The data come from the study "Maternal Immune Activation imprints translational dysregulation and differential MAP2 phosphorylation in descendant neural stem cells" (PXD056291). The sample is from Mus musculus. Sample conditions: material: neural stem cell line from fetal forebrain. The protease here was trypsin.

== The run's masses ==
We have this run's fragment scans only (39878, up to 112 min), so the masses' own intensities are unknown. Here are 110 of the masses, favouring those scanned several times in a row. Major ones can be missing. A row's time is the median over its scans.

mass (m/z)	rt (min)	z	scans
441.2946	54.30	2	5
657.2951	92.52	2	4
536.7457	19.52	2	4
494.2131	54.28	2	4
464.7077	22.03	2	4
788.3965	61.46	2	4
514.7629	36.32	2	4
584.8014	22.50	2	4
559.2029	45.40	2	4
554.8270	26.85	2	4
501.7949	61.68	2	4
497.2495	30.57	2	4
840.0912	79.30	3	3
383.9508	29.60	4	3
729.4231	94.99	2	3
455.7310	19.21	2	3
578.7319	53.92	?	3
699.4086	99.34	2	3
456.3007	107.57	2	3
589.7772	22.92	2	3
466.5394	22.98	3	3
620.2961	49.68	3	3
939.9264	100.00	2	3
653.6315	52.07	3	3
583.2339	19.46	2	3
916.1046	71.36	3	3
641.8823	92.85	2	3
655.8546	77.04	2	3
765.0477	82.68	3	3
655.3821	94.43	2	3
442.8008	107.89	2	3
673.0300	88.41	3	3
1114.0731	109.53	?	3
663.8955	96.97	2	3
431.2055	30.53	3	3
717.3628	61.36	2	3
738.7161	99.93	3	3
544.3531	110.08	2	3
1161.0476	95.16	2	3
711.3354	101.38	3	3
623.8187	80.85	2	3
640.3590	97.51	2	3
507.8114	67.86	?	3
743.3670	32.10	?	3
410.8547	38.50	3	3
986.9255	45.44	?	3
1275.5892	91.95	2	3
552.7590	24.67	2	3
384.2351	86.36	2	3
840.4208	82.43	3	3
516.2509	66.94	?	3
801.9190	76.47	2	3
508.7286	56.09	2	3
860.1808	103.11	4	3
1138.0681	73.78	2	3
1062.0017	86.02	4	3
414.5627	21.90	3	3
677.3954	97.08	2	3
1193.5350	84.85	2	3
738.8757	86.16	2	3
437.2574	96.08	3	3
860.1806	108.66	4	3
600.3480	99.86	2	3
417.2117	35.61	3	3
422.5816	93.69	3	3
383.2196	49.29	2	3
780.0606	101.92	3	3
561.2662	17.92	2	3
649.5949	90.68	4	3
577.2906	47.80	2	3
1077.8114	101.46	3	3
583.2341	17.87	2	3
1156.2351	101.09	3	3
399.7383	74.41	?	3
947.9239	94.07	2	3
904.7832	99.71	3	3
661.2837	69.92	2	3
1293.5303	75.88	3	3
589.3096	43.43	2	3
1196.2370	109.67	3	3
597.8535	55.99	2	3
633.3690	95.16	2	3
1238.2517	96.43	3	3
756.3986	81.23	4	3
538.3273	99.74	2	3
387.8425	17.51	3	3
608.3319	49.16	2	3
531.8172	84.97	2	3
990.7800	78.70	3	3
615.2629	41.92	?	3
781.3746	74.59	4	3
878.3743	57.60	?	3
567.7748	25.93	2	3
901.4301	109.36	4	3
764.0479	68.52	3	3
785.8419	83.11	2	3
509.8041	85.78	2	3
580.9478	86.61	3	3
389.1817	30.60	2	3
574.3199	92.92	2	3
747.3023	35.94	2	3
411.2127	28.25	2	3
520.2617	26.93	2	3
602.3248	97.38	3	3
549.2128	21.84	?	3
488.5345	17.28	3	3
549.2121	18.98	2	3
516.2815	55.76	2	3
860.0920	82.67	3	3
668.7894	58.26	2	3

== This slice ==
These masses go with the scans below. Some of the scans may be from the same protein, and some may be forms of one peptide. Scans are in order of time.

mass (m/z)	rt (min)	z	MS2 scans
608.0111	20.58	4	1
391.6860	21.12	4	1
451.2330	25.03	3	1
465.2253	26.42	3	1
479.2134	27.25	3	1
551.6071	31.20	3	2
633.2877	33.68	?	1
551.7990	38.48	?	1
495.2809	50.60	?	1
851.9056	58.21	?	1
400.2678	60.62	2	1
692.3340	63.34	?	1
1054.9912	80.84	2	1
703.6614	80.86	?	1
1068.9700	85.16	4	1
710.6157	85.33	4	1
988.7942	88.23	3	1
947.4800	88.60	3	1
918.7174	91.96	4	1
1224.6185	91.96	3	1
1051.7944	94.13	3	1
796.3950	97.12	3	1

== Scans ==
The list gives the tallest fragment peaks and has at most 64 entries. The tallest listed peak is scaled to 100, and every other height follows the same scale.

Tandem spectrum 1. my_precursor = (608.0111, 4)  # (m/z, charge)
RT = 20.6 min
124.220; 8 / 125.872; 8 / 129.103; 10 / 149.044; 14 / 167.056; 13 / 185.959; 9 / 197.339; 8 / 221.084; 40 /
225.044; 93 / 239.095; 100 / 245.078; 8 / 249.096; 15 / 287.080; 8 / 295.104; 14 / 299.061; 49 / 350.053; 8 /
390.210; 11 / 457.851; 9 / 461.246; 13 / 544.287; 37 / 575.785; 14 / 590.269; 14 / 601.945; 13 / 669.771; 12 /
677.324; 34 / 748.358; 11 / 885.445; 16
ID: GKHPDGEEDGNSDQSQASEATGGR
Confidence: weak, 60%
Fragment matches: 390.210: y4, 461.246: y5, 677.324: y7, 748.358: y8, 669.771: b13 2+

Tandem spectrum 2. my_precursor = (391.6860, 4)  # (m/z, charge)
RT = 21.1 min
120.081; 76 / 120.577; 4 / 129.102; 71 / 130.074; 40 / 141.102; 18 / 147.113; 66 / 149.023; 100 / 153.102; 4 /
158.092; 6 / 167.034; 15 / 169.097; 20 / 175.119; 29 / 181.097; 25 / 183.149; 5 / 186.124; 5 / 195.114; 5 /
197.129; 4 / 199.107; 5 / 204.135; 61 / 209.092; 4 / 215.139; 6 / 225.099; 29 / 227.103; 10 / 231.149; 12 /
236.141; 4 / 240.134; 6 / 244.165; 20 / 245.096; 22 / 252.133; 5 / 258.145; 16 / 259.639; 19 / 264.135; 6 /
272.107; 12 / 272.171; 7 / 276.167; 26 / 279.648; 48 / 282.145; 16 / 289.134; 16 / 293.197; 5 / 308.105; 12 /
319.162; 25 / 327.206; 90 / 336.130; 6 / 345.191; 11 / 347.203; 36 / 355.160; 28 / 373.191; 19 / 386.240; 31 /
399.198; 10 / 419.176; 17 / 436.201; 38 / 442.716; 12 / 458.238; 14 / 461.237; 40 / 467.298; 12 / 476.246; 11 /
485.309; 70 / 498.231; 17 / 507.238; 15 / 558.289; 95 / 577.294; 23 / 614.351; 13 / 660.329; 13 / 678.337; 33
ID: KC[+57.0215]FPESHTTEATR
Confidence: very strong, 99%
Fragment matches: 175.119: y1, 276.167: y2, 347.203: y3, 476.246: y4, 577.294: y5, 678.337: y6, 289.134: b2, 436.201: b3, 158.092: y1-NH3, 130.074: y2-NH3 2+, 458.238: y4-H2O, 660.329: y6-H2O, 399.198: y7-H2O 2+, 442.716: y8-H2O 2+, 507.238: y9-H2O 2+, 272.107: b2-NH3, 419.176: b3-NH3, 120.081: F immonium

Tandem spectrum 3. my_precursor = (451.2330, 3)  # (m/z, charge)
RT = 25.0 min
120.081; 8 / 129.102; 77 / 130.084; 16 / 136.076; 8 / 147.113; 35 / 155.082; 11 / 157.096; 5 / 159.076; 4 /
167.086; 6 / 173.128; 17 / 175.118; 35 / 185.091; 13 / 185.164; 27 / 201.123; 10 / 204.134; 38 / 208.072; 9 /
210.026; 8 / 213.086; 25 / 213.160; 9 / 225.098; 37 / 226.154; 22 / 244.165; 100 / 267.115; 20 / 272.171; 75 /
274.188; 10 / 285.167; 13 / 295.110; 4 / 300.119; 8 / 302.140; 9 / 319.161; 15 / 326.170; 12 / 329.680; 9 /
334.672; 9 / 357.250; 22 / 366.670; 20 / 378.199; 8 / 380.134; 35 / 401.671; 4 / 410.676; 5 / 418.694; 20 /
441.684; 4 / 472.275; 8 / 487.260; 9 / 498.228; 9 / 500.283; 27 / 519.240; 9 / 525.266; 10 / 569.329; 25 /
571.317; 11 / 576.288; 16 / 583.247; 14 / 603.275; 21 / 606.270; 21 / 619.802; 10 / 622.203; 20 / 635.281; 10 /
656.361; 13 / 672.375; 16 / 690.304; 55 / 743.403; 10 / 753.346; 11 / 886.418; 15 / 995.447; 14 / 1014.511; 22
ID: TVFNLGTM[+15.9949]DLPK
Confidence: strong, 90%
Fragment matches: 147.113: y1, 244.165: y2, 357.250: y3, 472.275: y4, 576.288: y10 2+, 201.123: b2, 995.447: b9, 129.102: y1-H2O, 130.084: y1-NH3, 226.154: y2-H2O, 656.361: y6-CH4SO, 173.128: a2, 326.170: internal DLP, 120.081: F immonium

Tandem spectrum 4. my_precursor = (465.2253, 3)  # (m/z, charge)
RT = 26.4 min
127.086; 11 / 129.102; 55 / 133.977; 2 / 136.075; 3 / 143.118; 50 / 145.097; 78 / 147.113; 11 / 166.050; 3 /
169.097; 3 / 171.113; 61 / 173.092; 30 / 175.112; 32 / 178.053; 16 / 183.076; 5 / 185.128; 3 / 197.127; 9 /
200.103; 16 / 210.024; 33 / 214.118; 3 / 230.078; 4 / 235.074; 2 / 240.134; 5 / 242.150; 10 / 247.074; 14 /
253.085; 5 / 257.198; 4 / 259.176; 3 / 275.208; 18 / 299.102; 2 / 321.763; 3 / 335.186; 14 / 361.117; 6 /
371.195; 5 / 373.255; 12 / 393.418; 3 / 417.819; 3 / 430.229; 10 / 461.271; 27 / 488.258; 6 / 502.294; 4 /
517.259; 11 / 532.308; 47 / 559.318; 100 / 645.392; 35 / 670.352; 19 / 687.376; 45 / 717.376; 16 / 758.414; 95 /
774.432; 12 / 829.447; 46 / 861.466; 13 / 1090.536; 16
ID: TAMDNSEIAGEKK
Confidence: very strong, 99%
Fragment matches: 147.113: y1, 275.208: y2, 461.271: y4, 532.308: y5, 645.392: y6, 774.432: y7, 861.466: y8, 488.258: y9 2+, 1090.536: y10, 173.092: b2, 129.102: y1-H2O, 257.198: y2-H2O, 145.097: a2, 242.150: internal IAG, 361.117: internal MDN, 371.195: internal EIAG

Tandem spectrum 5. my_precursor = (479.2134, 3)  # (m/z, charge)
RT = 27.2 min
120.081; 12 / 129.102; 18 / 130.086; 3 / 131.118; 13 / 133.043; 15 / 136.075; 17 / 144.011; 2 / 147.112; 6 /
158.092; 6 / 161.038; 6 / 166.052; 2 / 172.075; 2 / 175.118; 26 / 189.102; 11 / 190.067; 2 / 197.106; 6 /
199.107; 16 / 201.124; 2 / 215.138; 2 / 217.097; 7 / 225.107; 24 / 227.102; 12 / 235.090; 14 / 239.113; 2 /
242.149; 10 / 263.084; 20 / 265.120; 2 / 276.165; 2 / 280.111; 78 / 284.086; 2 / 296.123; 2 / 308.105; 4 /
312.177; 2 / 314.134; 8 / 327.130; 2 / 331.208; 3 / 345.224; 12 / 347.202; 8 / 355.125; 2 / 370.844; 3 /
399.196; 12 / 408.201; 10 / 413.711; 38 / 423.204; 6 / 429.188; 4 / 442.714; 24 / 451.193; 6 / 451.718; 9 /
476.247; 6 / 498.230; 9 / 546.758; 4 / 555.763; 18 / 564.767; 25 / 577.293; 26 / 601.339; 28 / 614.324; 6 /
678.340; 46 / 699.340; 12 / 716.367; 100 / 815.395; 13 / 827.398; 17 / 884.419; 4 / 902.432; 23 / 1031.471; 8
Relative to scan 2, the neutral mass is about 128.10 Da lighter. Shared peaks include that scan's y1, y2, y3, y4, y5 and y6. Moved by the same mass: scan 2's b3 to 308.105 (b2 here).
ID: C[+57.0215]FPESHTTEATR
Confidence: very strong, 99%
Fragment matches: 175.118: y1, 276.165: y2, 347.202: y3, 476.247: y4, 577.293: y5, 678.340: y6, 815.395: y7, 408.201: y7 2+, 902.432: y8, 451.718: y8 2+, 1031.471: y9, 564.767: y10 2+, 308.105: b2, 158.092: y1-NH3, 399.196: y7-H2O 2+, 884.419: y8-H2O, 442.714: y8-H2O 2+, 555.763: y10-H2O 2+, 133.043: a1, 280.111: a2, 199.107: internal PE-CO, 227.102: internal PE, 239.113: internal HT, 296.123: internal PES-H2O, 314.134: internal PES, 451.193: internal PESH, 120.081: F immonium

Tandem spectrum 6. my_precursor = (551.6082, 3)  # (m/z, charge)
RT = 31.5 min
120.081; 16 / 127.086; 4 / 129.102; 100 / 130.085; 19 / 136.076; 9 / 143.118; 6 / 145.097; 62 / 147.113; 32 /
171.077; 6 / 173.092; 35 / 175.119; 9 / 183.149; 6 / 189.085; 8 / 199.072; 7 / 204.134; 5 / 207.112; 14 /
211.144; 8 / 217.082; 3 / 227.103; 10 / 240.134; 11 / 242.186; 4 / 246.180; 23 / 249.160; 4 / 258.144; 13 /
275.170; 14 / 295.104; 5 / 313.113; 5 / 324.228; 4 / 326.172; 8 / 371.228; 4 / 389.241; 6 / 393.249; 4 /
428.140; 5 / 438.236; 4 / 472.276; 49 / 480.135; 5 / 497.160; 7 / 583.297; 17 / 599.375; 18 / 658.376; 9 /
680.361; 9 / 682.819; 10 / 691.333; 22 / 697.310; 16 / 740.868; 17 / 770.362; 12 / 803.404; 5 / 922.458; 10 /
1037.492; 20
ID: TAVSEKDNQEGTFVK
Confidence: very strong, 99%
Fragment matches: 147.113: y1, 246.180: y2, 393.249: y3, 680.361: y6, 922.458: y8, 1037.492: y9, 583.297: y10 2+, 691.333: y12 2+, 740.868: y13 2+, 173.092: b2, 129.102: y1-H2O, 130.085: y1-NH3, 682.819: y12-NH3 2+, 145.097: a2, 189.085: internal SE-CO, 199.072: internal SE-H2O, 217.082: internal SE, 240.134: internal EK-H2O, 258.144: internal EK, 120.081: F immonium

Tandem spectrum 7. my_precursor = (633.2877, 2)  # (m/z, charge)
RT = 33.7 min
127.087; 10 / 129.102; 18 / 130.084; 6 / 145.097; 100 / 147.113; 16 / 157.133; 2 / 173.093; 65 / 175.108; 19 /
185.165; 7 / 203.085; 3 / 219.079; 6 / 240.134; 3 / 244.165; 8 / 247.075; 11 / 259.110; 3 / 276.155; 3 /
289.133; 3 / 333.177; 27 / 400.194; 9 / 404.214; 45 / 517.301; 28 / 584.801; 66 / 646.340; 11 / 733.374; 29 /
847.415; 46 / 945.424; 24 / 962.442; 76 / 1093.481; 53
Relative to scan 4, this peptide measures about 128.09 Da lighter. Recurring here: that scan's b2 and y1. Shifted by that mass: scan 4's y4 to 333.177 (y3 here), y5 to 404.214 (y4 here), y6 to 517.301 (y5 here), y7 to 646.340 (y6 here), y8 to 733.374 (y7 here).
ID: TAMDNSEIAGEK
Confidence: very strong, 99%
Fragment matches: 147.113: y1, 276.155: y2, 333.177: y3, 404.214: y4, 517.301: y5, 646.340: y6, 733.374: y7, 847.415: y8, 962.442: y9, 1093.481: y10, 173.093: b2, 129.102: y1-H2O, 130.084: y1-NH3, 945.424: y9-NH3, 145.097: a2, 203.085: internal AM, 219.079: internal MD-CO, 247.075: internal MD

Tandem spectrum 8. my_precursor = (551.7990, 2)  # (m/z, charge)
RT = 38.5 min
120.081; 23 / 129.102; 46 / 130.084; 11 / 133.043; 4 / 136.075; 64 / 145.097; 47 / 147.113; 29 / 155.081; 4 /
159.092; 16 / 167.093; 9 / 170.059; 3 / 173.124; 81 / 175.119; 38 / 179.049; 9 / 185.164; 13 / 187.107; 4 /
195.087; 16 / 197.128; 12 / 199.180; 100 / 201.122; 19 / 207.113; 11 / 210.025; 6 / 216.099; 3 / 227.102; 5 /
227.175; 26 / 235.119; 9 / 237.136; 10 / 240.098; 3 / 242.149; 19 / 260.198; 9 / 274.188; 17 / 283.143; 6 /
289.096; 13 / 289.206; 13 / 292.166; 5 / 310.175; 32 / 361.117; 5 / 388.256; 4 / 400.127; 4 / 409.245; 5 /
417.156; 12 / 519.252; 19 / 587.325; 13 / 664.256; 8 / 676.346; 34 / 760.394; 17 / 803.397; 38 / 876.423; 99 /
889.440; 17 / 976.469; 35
ID: LIAEC[+57.0215]QQLK
Confidence: very strong, 99%
Fragment matches: 147.113: y1, 260.198: y2, 388.256: y3, 676.346: y5, 876.423: y7, 227.175: b2, 129.102: y1-H2O, 130.084: y1-NH3, 409.245: b4-H2O, 199.180: a2, 361.117: internal AEC[+57.0215], 417.156: internal C[+57.0215]QQ, 133.043: C(cam) immonium

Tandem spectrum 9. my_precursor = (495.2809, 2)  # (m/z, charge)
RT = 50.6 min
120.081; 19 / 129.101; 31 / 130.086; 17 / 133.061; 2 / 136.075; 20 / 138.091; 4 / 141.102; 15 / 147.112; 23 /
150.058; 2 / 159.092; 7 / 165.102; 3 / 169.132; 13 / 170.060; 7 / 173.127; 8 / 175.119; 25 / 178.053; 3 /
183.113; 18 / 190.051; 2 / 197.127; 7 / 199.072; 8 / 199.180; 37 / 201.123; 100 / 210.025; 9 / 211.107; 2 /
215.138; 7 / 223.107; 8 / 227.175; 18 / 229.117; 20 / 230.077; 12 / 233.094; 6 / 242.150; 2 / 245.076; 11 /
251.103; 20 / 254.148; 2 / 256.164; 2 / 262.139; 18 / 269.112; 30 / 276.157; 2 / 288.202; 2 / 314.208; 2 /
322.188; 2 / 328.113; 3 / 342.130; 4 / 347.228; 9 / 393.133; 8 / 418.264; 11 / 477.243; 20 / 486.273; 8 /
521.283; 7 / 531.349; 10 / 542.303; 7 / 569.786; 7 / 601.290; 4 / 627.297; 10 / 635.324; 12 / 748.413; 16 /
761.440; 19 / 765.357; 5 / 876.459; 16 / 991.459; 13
ID: IDTEIASLK
Confidence: very strong, 99%
Fragment matches: 147.112: y1, 347.228: y3, 418.264: y4, 531.349: y5, 761.440: y7, 876.459: y8, 229.117: b2, 129.101: y1-H2O, 130.086: y1-NH3, 322.188: y6-NH3 2+, 211.107: b2-H2O, 201.123: a2, 486.273: p-H2O 2+

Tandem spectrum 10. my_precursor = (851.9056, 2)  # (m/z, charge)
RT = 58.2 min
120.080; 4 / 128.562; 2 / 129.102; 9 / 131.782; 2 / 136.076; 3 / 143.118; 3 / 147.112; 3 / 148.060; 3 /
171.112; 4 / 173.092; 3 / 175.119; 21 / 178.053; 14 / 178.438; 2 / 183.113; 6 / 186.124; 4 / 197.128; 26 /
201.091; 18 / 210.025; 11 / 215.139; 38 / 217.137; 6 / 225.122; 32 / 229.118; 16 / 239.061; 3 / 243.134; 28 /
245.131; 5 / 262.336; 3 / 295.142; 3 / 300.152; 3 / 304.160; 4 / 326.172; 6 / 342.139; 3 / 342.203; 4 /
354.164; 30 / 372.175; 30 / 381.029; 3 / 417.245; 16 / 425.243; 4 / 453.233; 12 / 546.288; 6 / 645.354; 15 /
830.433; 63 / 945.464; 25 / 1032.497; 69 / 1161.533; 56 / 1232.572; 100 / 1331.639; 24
ID: ELEVAESDGQVELER
Confidence: very strong, 99%
Fragment matches: 175.119: y1, 304.160: y2, 417.245: y3, 546.288: y4, 645.354: y5, 830.433: y7, 945.464: y8, 1032.497: y9, 1161.533: y10, 1232.572: y11, 1331.639: y12, 243.134: b2, 372.175: b3, 225.122: b2-H2O, 354.164: b3-H2O, 453.233: b4-H2O, 215.139: a2, 143.118: internal VA-CO, 171.112: internal VA, 229.118: internal EV, 300.152: internal EVA, 342.203: internal LEV

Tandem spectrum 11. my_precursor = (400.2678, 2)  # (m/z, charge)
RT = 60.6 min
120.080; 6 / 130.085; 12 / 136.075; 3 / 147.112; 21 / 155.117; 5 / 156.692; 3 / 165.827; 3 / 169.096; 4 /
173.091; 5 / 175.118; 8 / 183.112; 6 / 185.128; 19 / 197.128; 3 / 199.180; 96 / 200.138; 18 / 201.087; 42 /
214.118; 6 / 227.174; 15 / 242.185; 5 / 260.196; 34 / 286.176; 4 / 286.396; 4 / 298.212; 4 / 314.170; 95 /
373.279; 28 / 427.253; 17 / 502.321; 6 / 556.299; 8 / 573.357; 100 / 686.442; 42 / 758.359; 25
ID: LLAEILK
Confidence: very strong, 98%
Fragment matches: 147.112: y1, 260.196: y2, 373.279: y3, 502.321: y4, 573.357: y5, 686.442: y6, 227.174: b2, 298.212: b3, 427.253: b4, 130.085: y1-NH3, 242.185: y2-H2O, 199.180: a2, 173.091: internal AE-CO, 185.128: internal LA, 201.087: internal AE, 314.170: internal LAE

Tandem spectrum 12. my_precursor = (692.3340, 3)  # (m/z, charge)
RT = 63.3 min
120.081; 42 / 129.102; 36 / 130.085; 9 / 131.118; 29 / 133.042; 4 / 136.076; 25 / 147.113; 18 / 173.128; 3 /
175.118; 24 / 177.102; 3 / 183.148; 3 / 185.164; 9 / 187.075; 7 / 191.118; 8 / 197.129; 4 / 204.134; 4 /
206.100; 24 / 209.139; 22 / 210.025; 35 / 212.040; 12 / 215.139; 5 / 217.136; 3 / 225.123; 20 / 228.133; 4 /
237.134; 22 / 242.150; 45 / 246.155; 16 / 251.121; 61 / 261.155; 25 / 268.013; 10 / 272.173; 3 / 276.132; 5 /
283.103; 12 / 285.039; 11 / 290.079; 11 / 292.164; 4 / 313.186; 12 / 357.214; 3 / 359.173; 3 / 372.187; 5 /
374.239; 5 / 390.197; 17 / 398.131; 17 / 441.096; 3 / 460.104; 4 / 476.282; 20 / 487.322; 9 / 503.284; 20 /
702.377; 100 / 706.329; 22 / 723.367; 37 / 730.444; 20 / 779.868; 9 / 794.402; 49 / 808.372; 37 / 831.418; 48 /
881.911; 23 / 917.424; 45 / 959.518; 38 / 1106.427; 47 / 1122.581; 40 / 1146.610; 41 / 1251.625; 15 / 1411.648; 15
ID: LQAFGFC[+57.0215]EYKEPESTLR
Confidence: very strong, 99%
Fragment matches: 175.118: y1, 476.282: y4, 702.377: y6, 831.418: y7, 959.518: y8, 1122.581: y9, 1251.625: y10, 1411.648: y11, 706.329: y11 2+, 779.868: y12 2+, 808.372: y13 2+, 881.911: y14 2+, 917.424: y15 2+, 242.150: b2, 313.186: b3, 225.123: b2-NH3, 197.129: internal TL-H2O, 215.139: internal TL, 276.132: internal AFG, 290.079: internal C[+57.0215]E, 292.164: internal YK, 120.081: F immonium, 133.042: C(cam) immonium, 136.076: Y immonium

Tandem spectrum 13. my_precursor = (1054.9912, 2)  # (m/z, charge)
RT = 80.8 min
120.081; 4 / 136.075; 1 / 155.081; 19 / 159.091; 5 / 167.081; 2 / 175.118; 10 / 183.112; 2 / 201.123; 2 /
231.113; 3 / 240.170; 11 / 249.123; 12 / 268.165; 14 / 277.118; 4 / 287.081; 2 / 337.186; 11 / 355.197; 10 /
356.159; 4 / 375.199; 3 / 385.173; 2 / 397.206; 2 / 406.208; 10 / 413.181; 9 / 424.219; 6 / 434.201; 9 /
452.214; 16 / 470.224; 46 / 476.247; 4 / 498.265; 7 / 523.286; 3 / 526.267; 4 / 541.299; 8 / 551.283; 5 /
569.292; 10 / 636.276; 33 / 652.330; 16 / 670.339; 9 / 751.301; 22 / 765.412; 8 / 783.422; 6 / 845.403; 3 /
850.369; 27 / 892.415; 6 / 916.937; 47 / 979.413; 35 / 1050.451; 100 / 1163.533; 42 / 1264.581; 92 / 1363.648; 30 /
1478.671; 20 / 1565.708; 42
ID: EFPGLSDVTIAEVDC[+57.0215]TAER
Confidence: very strong, 99%
Fragment matches: 175.118: y1, 375.199: y3, 476.247: y4, 636.276: y5, 751.301: y6, 850.369: y7, 979.413: y8, 1050.451: y9, 1163.533: y10, 1264.581: y11, 1363.648: y12, 1478.671: y13, 1565.708: y14, 916.937: y17 2+, 277.118: b2, 845.403: b8, 356.159: b3-H2O, 413.181: b4-H2O, 526.267: b5-H2O, 249.123: a2, 155.081: internal PG, 183.112: internal LS-H2O, 201.123: internal LS, 268.165: internal PGL, 355.197: internal PGLS, 470.224: internal PGLSD, 569.292: internal PGLSDV, 120.081: F immonium

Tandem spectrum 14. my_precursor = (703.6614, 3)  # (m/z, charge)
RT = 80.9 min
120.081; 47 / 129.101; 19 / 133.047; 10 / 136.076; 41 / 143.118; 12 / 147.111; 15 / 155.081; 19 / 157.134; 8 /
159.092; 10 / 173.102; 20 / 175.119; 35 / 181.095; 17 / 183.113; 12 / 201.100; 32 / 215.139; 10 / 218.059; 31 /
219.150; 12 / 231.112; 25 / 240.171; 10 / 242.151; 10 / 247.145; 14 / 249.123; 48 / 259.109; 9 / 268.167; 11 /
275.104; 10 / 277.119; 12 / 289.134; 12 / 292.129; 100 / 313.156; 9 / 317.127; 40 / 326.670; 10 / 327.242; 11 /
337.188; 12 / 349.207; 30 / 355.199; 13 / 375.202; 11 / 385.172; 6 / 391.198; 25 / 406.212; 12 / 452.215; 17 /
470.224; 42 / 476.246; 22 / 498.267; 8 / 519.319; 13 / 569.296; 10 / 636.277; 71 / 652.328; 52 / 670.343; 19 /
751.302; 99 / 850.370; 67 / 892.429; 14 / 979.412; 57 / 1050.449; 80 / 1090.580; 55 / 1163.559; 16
Same neutral mass as scan 13, in a different charge state and at about the same time. The peaks in common include scan 13's y1, y3, y4, y5, y6, y7, y8 and y9.
ID: EFPGLSDVTIAEVDC[+57.0215]TAER
Confidence: very strong, 99%
Fragment matches: 175.119: y1, 375.202: y3, 476.246: y4, 636.277: y5, 751.302: y6, 850.370: y7, 979.412: y8, 1050.449: y9, 277.119: b2, 259.109: b2-H2O, 249.123: a2, 268.167: internal PGL, 355.199: internal PGLS, 470.224: internal PGLSD, 569.296: internal PGLSDV, 120.081: F immonium

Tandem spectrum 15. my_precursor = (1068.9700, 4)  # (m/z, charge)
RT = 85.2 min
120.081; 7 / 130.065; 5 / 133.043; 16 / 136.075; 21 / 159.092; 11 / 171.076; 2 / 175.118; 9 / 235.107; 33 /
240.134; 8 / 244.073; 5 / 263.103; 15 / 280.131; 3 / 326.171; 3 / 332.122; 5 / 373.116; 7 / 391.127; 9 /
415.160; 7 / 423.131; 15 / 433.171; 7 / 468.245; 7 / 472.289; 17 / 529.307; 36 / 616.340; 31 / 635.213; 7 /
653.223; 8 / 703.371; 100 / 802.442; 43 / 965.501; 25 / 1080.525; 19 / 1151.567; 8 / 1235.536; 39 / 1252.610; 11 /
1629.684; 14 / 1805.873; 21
ID: DFC[+57.0215]TEWPAALDSDEKC[+57.0215]EEHFPVEIDTADYVSSGPSIR
Confidence: strong, 90%
Fragment matches: 175.118: y1, 472.289: y4, 529.307: y5, 616.340: y6, 703.371: y7, 802.442: y8, 965.501: y9, 1080.525: y10, 1151.567: y11, 1252.610: y12, 1805.873: y17, 263.103: b2, 423.131: b3, 653.223: b5, 635.213: b5-H2O, 235.107: a2, 240.134: internal PAA, 326.171: internal PVE, 373.116: internal C[+57.0215]TE-H2O, 391.127: internal C[+57.0215]TE, 468.245: internal PAALD, 120.081: F immonium, 133.043: C(cam) immonium, 136.075: Y immonium, 159.092: W immonium

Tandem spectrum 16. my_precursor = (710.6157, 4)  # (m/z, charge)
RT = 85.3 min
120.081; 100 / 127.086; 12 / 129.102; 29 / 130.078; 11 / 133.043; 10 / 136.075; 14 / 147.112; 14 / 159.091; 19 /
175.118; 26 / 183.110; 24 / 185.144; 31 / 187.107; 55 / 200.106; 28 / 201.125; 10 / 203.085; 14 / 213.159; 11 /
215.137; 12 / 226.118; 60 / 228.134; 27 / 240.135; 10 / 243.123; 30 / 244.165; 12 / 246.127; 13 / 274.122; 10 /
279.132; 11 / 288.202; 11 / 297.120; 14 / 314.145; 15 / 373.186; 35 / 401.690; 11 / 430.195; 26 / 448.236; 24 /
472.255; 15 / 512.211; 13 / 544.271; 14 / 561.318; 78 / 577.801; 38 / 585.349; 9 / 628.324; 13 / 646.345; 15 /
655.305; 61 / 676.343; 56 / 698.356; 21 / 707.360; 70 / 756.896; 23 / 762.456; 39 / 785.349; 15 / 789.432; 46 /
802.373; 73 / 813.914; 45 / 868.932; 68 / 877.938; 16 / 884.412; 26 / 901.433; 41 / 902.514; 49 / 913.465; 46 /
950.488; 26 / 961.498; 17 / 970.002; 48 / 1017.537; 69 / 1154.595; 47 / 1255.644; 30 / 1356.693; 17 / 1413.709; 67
ID: LNSDPQFVLAQNVGTTHDLLDIC[+57.0215]LR
Confidence: very strong, 99%
Fragment matches: 175.118: y1, 288.202: y2, 448.236: y3, 561.318: y4, 676.343: y5, 789.432: y6, 902.514: y7, 1017.537: y8, 1154.595: y9, 577.801: y9 2+, 1255.644: y10, 628.324: y10 2+, 1356.693: y11, 1413.709: y12, 707.360: y12 2+, 756.896: y13 2+, 813.914: y14 2+, 877.938: y15 2+, 913.465: y16 2+, 970.002: y17 2+, 228.134: b2, 430.195: b4, 655.305: b6, 802.373: b7, 901.433: b8, 698.356: y12-H2O 2+, 868.932: y15-H2O 2+, 961.498: y17-NH3 2+, 785.349: b7-NH3, 884.412: b8-NH3, 213.159: internal VL, 226.118: internal PQ, 246.127: internal IC[+57.0215]-CO, 274.122: internal IC[+57.0215], 314.145: internal AQN, 373.186: internal PQF, 472.255: internal PQFV, 120.081: F immonium, 133.043: C(cam) immonium

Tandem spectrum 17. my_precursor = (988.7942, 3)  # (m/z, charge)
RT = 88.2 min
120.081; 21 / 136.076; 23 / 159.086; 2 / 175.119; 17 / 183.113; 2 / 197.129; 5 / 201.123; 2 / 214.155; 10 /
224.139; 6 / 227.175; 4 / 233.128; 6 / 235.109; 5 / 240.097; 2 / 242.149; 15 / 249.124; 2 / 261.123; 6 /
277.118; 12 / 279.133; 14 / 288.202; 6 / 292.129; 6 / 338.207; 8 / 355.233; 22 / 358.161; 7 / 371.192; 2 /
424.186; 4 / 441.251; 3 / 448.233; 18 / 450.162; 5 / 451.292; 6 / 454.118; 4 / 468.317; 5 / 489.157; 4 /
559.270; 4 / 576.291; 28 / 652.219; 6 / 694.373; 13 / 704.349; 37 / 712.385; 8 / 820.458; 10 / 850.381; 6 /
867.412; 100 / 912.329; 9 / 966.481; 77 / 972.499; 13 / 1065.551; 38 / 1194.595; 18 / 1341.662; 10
ID: QLIIEDPYYGNDSDFEVVYQQC[+57.0215]LR
Confidence: very strong, 99%
Fragment matches: 175.119: y1, 288.202: y2, 448.233: y3, 576.291: y4, 704.349: y5, 867.412: y6, 966.481: y7, 1065.551: y8, 1194.595: y9, 1341.662: y10, 242.149: b2, 355.233: b3, 468.317: b4, 712.385: b6, 972.499: b8, 559.270: y4-NH3, 850.381: y6-NH3, 224.139: b2-H2O, 338.207: b3-NH3, 451.292: b4-NH3, 694.373: b6-H2O, 214.155: a2, 227.175: internal LI, 233.128: internal PY-CO, 249.124: internal FE-CO, 261.123: internal PY, 277.118: internal FE, 292.129: internal YQ, 358.161: internal IED, 424.186: internal PYY, 450.162: internal YGND, 120.081: F immonium, 136.076: Y immonium

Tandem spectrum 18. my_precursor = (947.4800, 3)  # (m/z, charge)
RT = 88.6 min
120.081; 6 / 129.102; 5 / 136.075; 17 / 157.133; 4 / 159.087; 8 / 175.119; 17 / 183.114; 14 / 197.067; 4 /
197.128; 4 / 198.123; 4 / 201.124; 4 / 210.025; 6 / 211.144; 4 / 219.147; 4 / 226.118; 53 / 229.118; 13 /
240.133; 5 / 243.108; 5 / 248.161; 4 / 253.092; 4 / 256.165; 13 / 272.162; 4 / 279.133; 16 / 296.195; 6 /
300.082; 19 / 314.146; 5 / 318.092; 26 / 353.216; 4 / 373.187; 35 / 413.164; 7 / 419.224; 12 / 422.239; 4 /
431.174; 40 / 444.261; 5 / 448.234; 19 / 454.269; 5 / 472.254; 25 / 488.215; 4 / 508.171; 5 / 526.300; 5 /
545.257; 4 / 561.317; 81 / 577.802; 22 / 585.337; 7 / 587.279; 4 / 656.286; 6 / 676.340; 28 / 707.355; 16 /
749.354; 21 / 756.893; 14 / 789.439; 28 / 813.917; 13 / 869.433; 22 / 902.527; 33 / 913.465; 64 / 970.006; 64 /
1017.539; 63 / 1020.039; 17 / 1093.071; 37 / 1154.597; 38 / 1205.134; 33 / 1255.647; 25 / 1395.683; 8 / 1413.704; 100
Relative to scan 16, this peptide measures about 0.98 Da heavier. Recurring here: that scan's y9 2+, y10, y12, y12 2+, y13 2+, y14 2+, y16 2+ and y17 2+. Moved by the same mass: scan 16's b2 to 229.118, b4 to 431.174, b6 to 656.286.
ID: LN[+0.9840]SDPQFVLAQNVGTTHDLLDIC[+57.0215]LR
Confidence: very strong, 98%
Fragment matches: 175.119: y1, 448.234: y3, 561.317: y4, 676.340: y5, 1017.539: y8, 1154.597: y9, 577.802: y9 2+, 1255.647: y10, 1413.704: y12, 707.355: y12 2+, 756.893: y13 2+, 813.917: y14 2+, 913.465: y16 2+, 970.006: y17 2+, 1093.071: y19 2+, 229.118: b2, 431.174: b4, 656.286: b6, 869.433: y15-NH3 2+, 413.164: b4-H2O, 201.124: a2, 198.123: internal PQ-CO, 226.118: internal PQ, 243.108: internal QN, 253.092: internal HD, 300.082: internal N[+0.9840]SD-H2O, 314.146: internal AQN, 318.092: internal N[+0.9840]SD, 373.187: internal PQF, 472.254: internal PQFV, 488.215: internal DPQF, 585.337: internal PQFVL, 120.081: F immonium

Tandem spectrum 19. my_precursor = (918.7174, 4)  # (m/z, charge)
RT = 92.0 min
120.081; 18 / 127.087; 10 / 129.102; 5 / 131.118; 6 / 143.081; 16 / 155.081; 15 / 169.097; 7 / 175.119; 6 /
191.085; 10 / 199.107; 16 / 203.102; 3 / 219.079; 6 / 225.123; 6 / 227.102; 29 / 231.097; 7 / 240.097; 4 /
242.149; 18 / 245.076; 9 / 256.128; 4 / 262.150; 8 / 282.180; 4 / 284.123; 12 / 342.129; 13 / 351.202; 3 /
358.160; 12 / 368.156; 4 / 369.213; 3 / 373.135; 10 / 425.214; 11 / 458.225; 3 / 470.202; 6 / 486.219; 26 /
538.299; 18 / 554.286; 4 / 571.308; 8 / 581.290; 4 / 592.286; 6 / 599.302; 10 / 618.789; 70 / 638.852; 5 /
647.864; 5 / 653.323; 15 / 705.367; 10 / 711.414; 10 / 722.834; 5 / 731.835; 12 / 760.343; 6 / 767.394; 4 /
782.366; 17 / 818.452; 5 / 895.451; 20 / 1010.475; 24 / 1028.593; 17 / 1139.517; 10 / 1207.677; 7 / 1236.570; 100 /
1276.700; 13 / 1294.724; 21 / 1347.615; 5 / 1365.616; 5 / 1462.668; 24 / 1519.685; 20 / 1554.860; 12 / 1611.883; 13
ID: IQDEIPALSVSRPQTGLSFLGPEPEDLEDLYSR
Confidence: very strong, 99%
Fragment matches: 175.119: y1, 262.150: y2, 425.214: y3, 538.299: y4, 653.323: y5, 782.366: y6, 895.451: y7, 1010.475: y8, 1139.517: y9, 1236.570: y10, 618.789: y10 2+, 1365.616: y11, 1462.668: y12, 731.835: y12 2+, 1519.685: y13, 760.343: y13 2+, 242.149: b2, 486.219: b4, 599.302: b5, 767.394: b7, 1347.615: y11-H2O, 722.834: y12-H2O 2+, 225.123: b2-NH3, 581.290: b5-H2O, 458.225: a4, 571.308: a5, 127.087: internal GP-CO, 155.081: internal GP, 169.097: internal PA, 199.107: internal PE-CO, 227.102: internal PE, 245.076: internal DE, 282.180: internal IPA, 284.123: internal GPE, 342.129: internal PED, 358.160: internal DEI, 369.213: internal PALS, 373.135: internal QDE, 120.081: F immonium

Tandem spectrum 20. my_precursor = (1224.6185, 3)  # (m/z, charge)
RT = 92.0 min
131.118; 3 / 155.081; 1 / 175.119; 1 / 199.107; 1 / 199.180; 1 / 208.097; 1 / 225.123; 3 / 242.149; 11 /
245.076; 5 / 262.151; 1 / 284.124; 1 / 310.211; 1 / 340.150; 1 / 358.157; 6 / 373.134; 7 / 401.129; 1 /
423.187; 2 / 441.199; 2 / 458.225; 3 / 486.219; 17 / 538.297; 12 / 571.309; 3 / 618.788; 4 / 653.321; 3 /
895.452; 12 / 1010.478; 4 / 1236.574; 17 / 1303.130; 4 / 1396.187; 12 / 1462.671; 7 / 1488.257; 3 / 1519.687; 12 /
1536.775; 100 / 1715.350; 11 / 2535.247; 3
The same neutral mass as scan 19, in a different charge state and at about the same time. Recurring here: scan 19's y4, y5, y7, y8, y10, y10 2+, y12 and y13.
ID: IQDEIPALSVSRPQTGLSFLGPEPEDLEDLYSR
Confidence: strong, 90%
Fragment matches: 175.119: y1, 262.151: y2, 538.297: y4, 653.321: y5, 895.452: y7, 1010.478: y8, 1236.574: y10, 618.788: y10 2+, 1462.671: y12, 1519.687: y13, 242.149: b2, 486.219: b4, 225.123: b2-NH3, 340.150: b3-NH3, 458.225: a4, 284.124: internal GPE, 358.157: internal DEI, 373.134: internal QDE

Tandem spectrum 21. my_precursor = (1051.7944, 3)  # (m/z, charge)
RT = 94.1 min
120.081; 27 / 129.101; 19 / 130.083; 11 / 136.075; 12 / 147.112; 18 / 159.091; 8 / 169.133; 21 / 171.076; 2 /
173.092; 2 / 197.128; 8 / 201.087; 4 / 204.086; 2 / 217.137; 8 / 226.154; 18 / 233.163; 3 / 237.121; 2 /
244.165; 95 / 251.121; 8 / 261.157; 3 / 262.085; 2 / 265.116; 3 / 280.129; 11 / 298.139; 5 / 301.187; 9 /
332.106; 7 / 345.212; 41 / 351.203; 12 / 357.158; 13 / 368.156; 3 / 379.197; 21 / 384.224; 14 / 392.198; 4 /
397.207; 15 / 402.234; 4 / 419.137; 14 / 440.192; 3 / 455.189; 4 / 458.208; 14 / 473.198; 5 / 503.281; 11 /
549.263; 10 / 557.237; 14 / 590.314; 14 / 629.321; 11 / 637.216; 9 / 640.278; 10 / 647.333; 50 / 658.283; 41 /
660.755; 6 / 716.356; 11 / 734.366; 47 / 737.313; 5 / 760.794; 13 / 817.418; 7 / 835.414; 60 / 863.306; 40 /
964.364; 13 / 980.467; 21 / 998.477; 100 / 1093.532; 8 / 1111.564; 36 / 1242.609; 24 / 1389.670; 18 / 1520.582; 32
ID: EAPVC[+57.0215]TPESMSSEDMLFMLYTSGSTGTPK
Confidence: very strong, 99%
Fragment matches: 147.112: y1, 244.165: y2, 345.212: y3, 402.234: y4, 503.281: y5, 590.314: y6, 647.333: y7, 734.366: y8, 835.414: y9, 998.477: y10, 1111.564: y11, 1242.609: y12, 1389.670: y13, 201.087: b2, 298.139: b3, 397.207: b4, 557.237: b5, 658.283: b6, 1520.582: b14, 129.101: y1-H2O, 226.154: y2-H2O, 384.224: y4-H2O, 629.321: y7-H2O, 716.356: y8-H2O, 980.467: y10-H2O, 280.129: b3-H2O, 379.197: b4-H2O, 640.278: b6-H2O, 173.092: a2, 169.133: internal PV-CO, 197.128: internal PV, 233.163: internal LF-CO, 237.121: internal YT-CO, 261.157: internal LF, 262.085: internal C[+57.0215]T, 265.116: internal YT, 332.106: internal SED, 357.158: internal PVC[+57.0215], 392.198: internal MLF, 419.137: internal SSED, 458.208: internal PVC[+57.0215]T, 120.081: F immonium, 136.075: Y immonium

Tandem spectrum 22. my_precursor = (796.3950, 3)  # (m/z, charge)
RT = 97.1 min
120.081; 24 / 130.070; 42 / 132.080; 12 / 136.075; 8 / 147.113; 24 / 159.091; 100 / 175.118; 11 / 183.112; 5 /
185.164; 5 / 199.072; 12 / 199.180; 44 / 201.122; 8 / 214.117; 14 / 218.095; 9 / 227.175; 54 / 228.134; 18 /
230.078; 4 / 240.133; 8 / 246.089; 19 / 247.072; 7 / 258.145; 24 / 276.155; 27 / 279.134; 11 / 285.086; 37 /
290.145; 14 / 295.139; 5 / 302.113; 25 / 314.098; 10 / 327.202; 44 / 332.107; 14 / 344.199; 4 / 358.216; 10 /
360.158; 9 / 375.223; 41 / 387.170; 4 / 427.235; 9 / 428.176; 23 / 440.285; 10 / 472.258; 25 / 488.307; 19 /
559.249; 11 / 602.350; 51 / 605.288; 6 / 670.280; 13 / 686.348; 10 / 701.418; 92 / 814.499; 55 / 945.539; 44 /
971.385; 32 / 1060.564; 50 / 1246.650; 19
ID: LLMNPTNDGGQWDMLVNIVEK
Confidence: very strong, 99%
Fragment matches: 147.113: y1, 276.155: y2, 375.223: y3, 488.307: y4, 602.350: y5, 701.418: y6, 814.499: y7, 945.539: y8, 1060.564: y9, 1246.650: y10, 227.175: b2, 358.216: b3, 472.258: b4, 258.145: y2-H2O, 130.070: y2-NH3 2+, 199.180: a2, 214.117: internal VN, 218.095: internal MN-CO, 228.134: internal NI, 230.078: internal ND, 246.089: internal MN, 247.072: internal DM, 302.113: internal WD, 327.202: internal LVN, 344.199: internal MLV, 360.158: internal DML, 428.176: internal PTND, 440.285: internal LVNI, 159.091: W immonium

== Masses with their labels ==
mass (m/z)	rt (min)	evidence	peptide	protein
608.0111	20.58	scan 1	GKHPDGEEDGNSDQSQASEATGGR (uncertain)	Maged2, if the peptide is right
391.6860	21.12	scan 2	KC[+57.0215]FPESHTTEATR	Blmh
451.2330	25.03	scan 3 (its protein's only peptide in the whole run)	TVFNLGTM[+15.9949]DLPK	Fam135a (rests on one peptide)
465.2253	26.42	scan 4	TAMDNSEIAGEKK	Immt
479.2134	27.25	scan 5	C[+57.0215]FPESHTTEATR	Blmh
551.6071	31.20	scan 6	TAVSEKDNQEGTFVK	Blmh
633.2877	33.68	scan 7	TAMDNSEIAGEK	Immt
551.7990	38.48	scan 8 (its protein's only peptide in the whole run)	LIAEC[+57.0215]QQLK	Sik3 (rests on one peptide)
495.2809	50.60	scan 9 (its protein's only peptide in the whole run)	IDTEIASLK	Ccdc90b (rests on one peptide)
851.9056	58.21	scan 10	ELEVAESDGQVELER	Cdc37
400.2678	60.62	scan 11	LLAEILK	Lrpprc (or a close relative)
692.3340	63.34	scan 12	LQAFGFC[+57.0215]EYKEPESTLR	Rbm25
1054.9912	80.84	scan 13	EFPGLSDVTIAEVDC[+57.0215]TAER	Txndc5
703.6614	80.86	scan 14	EFPGLSDVTIAEVDC[+57.0215]TAER	Txndc5
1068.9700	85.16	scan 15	DFC[+57.0215]TEWPAALDSDEKC[+57.0215]EEHFPVEIDTADYVSSGPSIR	Mrps35
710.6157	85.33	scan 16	LNSDPQFVLAQNVGTTHDLLDIC[+57.0215]LR	Blmh
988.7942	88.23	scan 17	QLIIEDPYYGNDSDFEVVYQQC[+57.0215]LR	Acp1
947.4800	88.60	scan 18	LN[+0.9840]SDPQFVLAQNVGTTHDLLDIC[+57.0215]LR	Blmh
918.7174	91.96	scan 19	IQDEIPALSVSRPQTGLSFLGPEPEDLEDLYSR	Psmc4
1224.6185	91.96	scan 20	IQDEIPALSVSRPQTGLSFLGPEPEDLEDLYSR	Psmc4
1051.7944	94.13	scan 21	EAPVC[+57.0215]TPESMSSEDMLFMLYTSGSTGTPK	Acss1
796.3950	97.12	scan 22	LLMNPTNDGGQWDMLVNIVEK	Blmh

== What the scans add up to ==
- Scans 2, 5, 6, 16, 18 and 22: 5 peptides of Bleomycin hydrolase (Blmh, Q8R016). These scans cover residues 18-42, 136-156, 163-175 and 377-391 of its 455 residues.
- Scans 4 and 7: 2 peptides of MICOS complex subunit Mic60 (Immt, Q8CAQ8). These scans cover residues 257-269 of its 757 residues.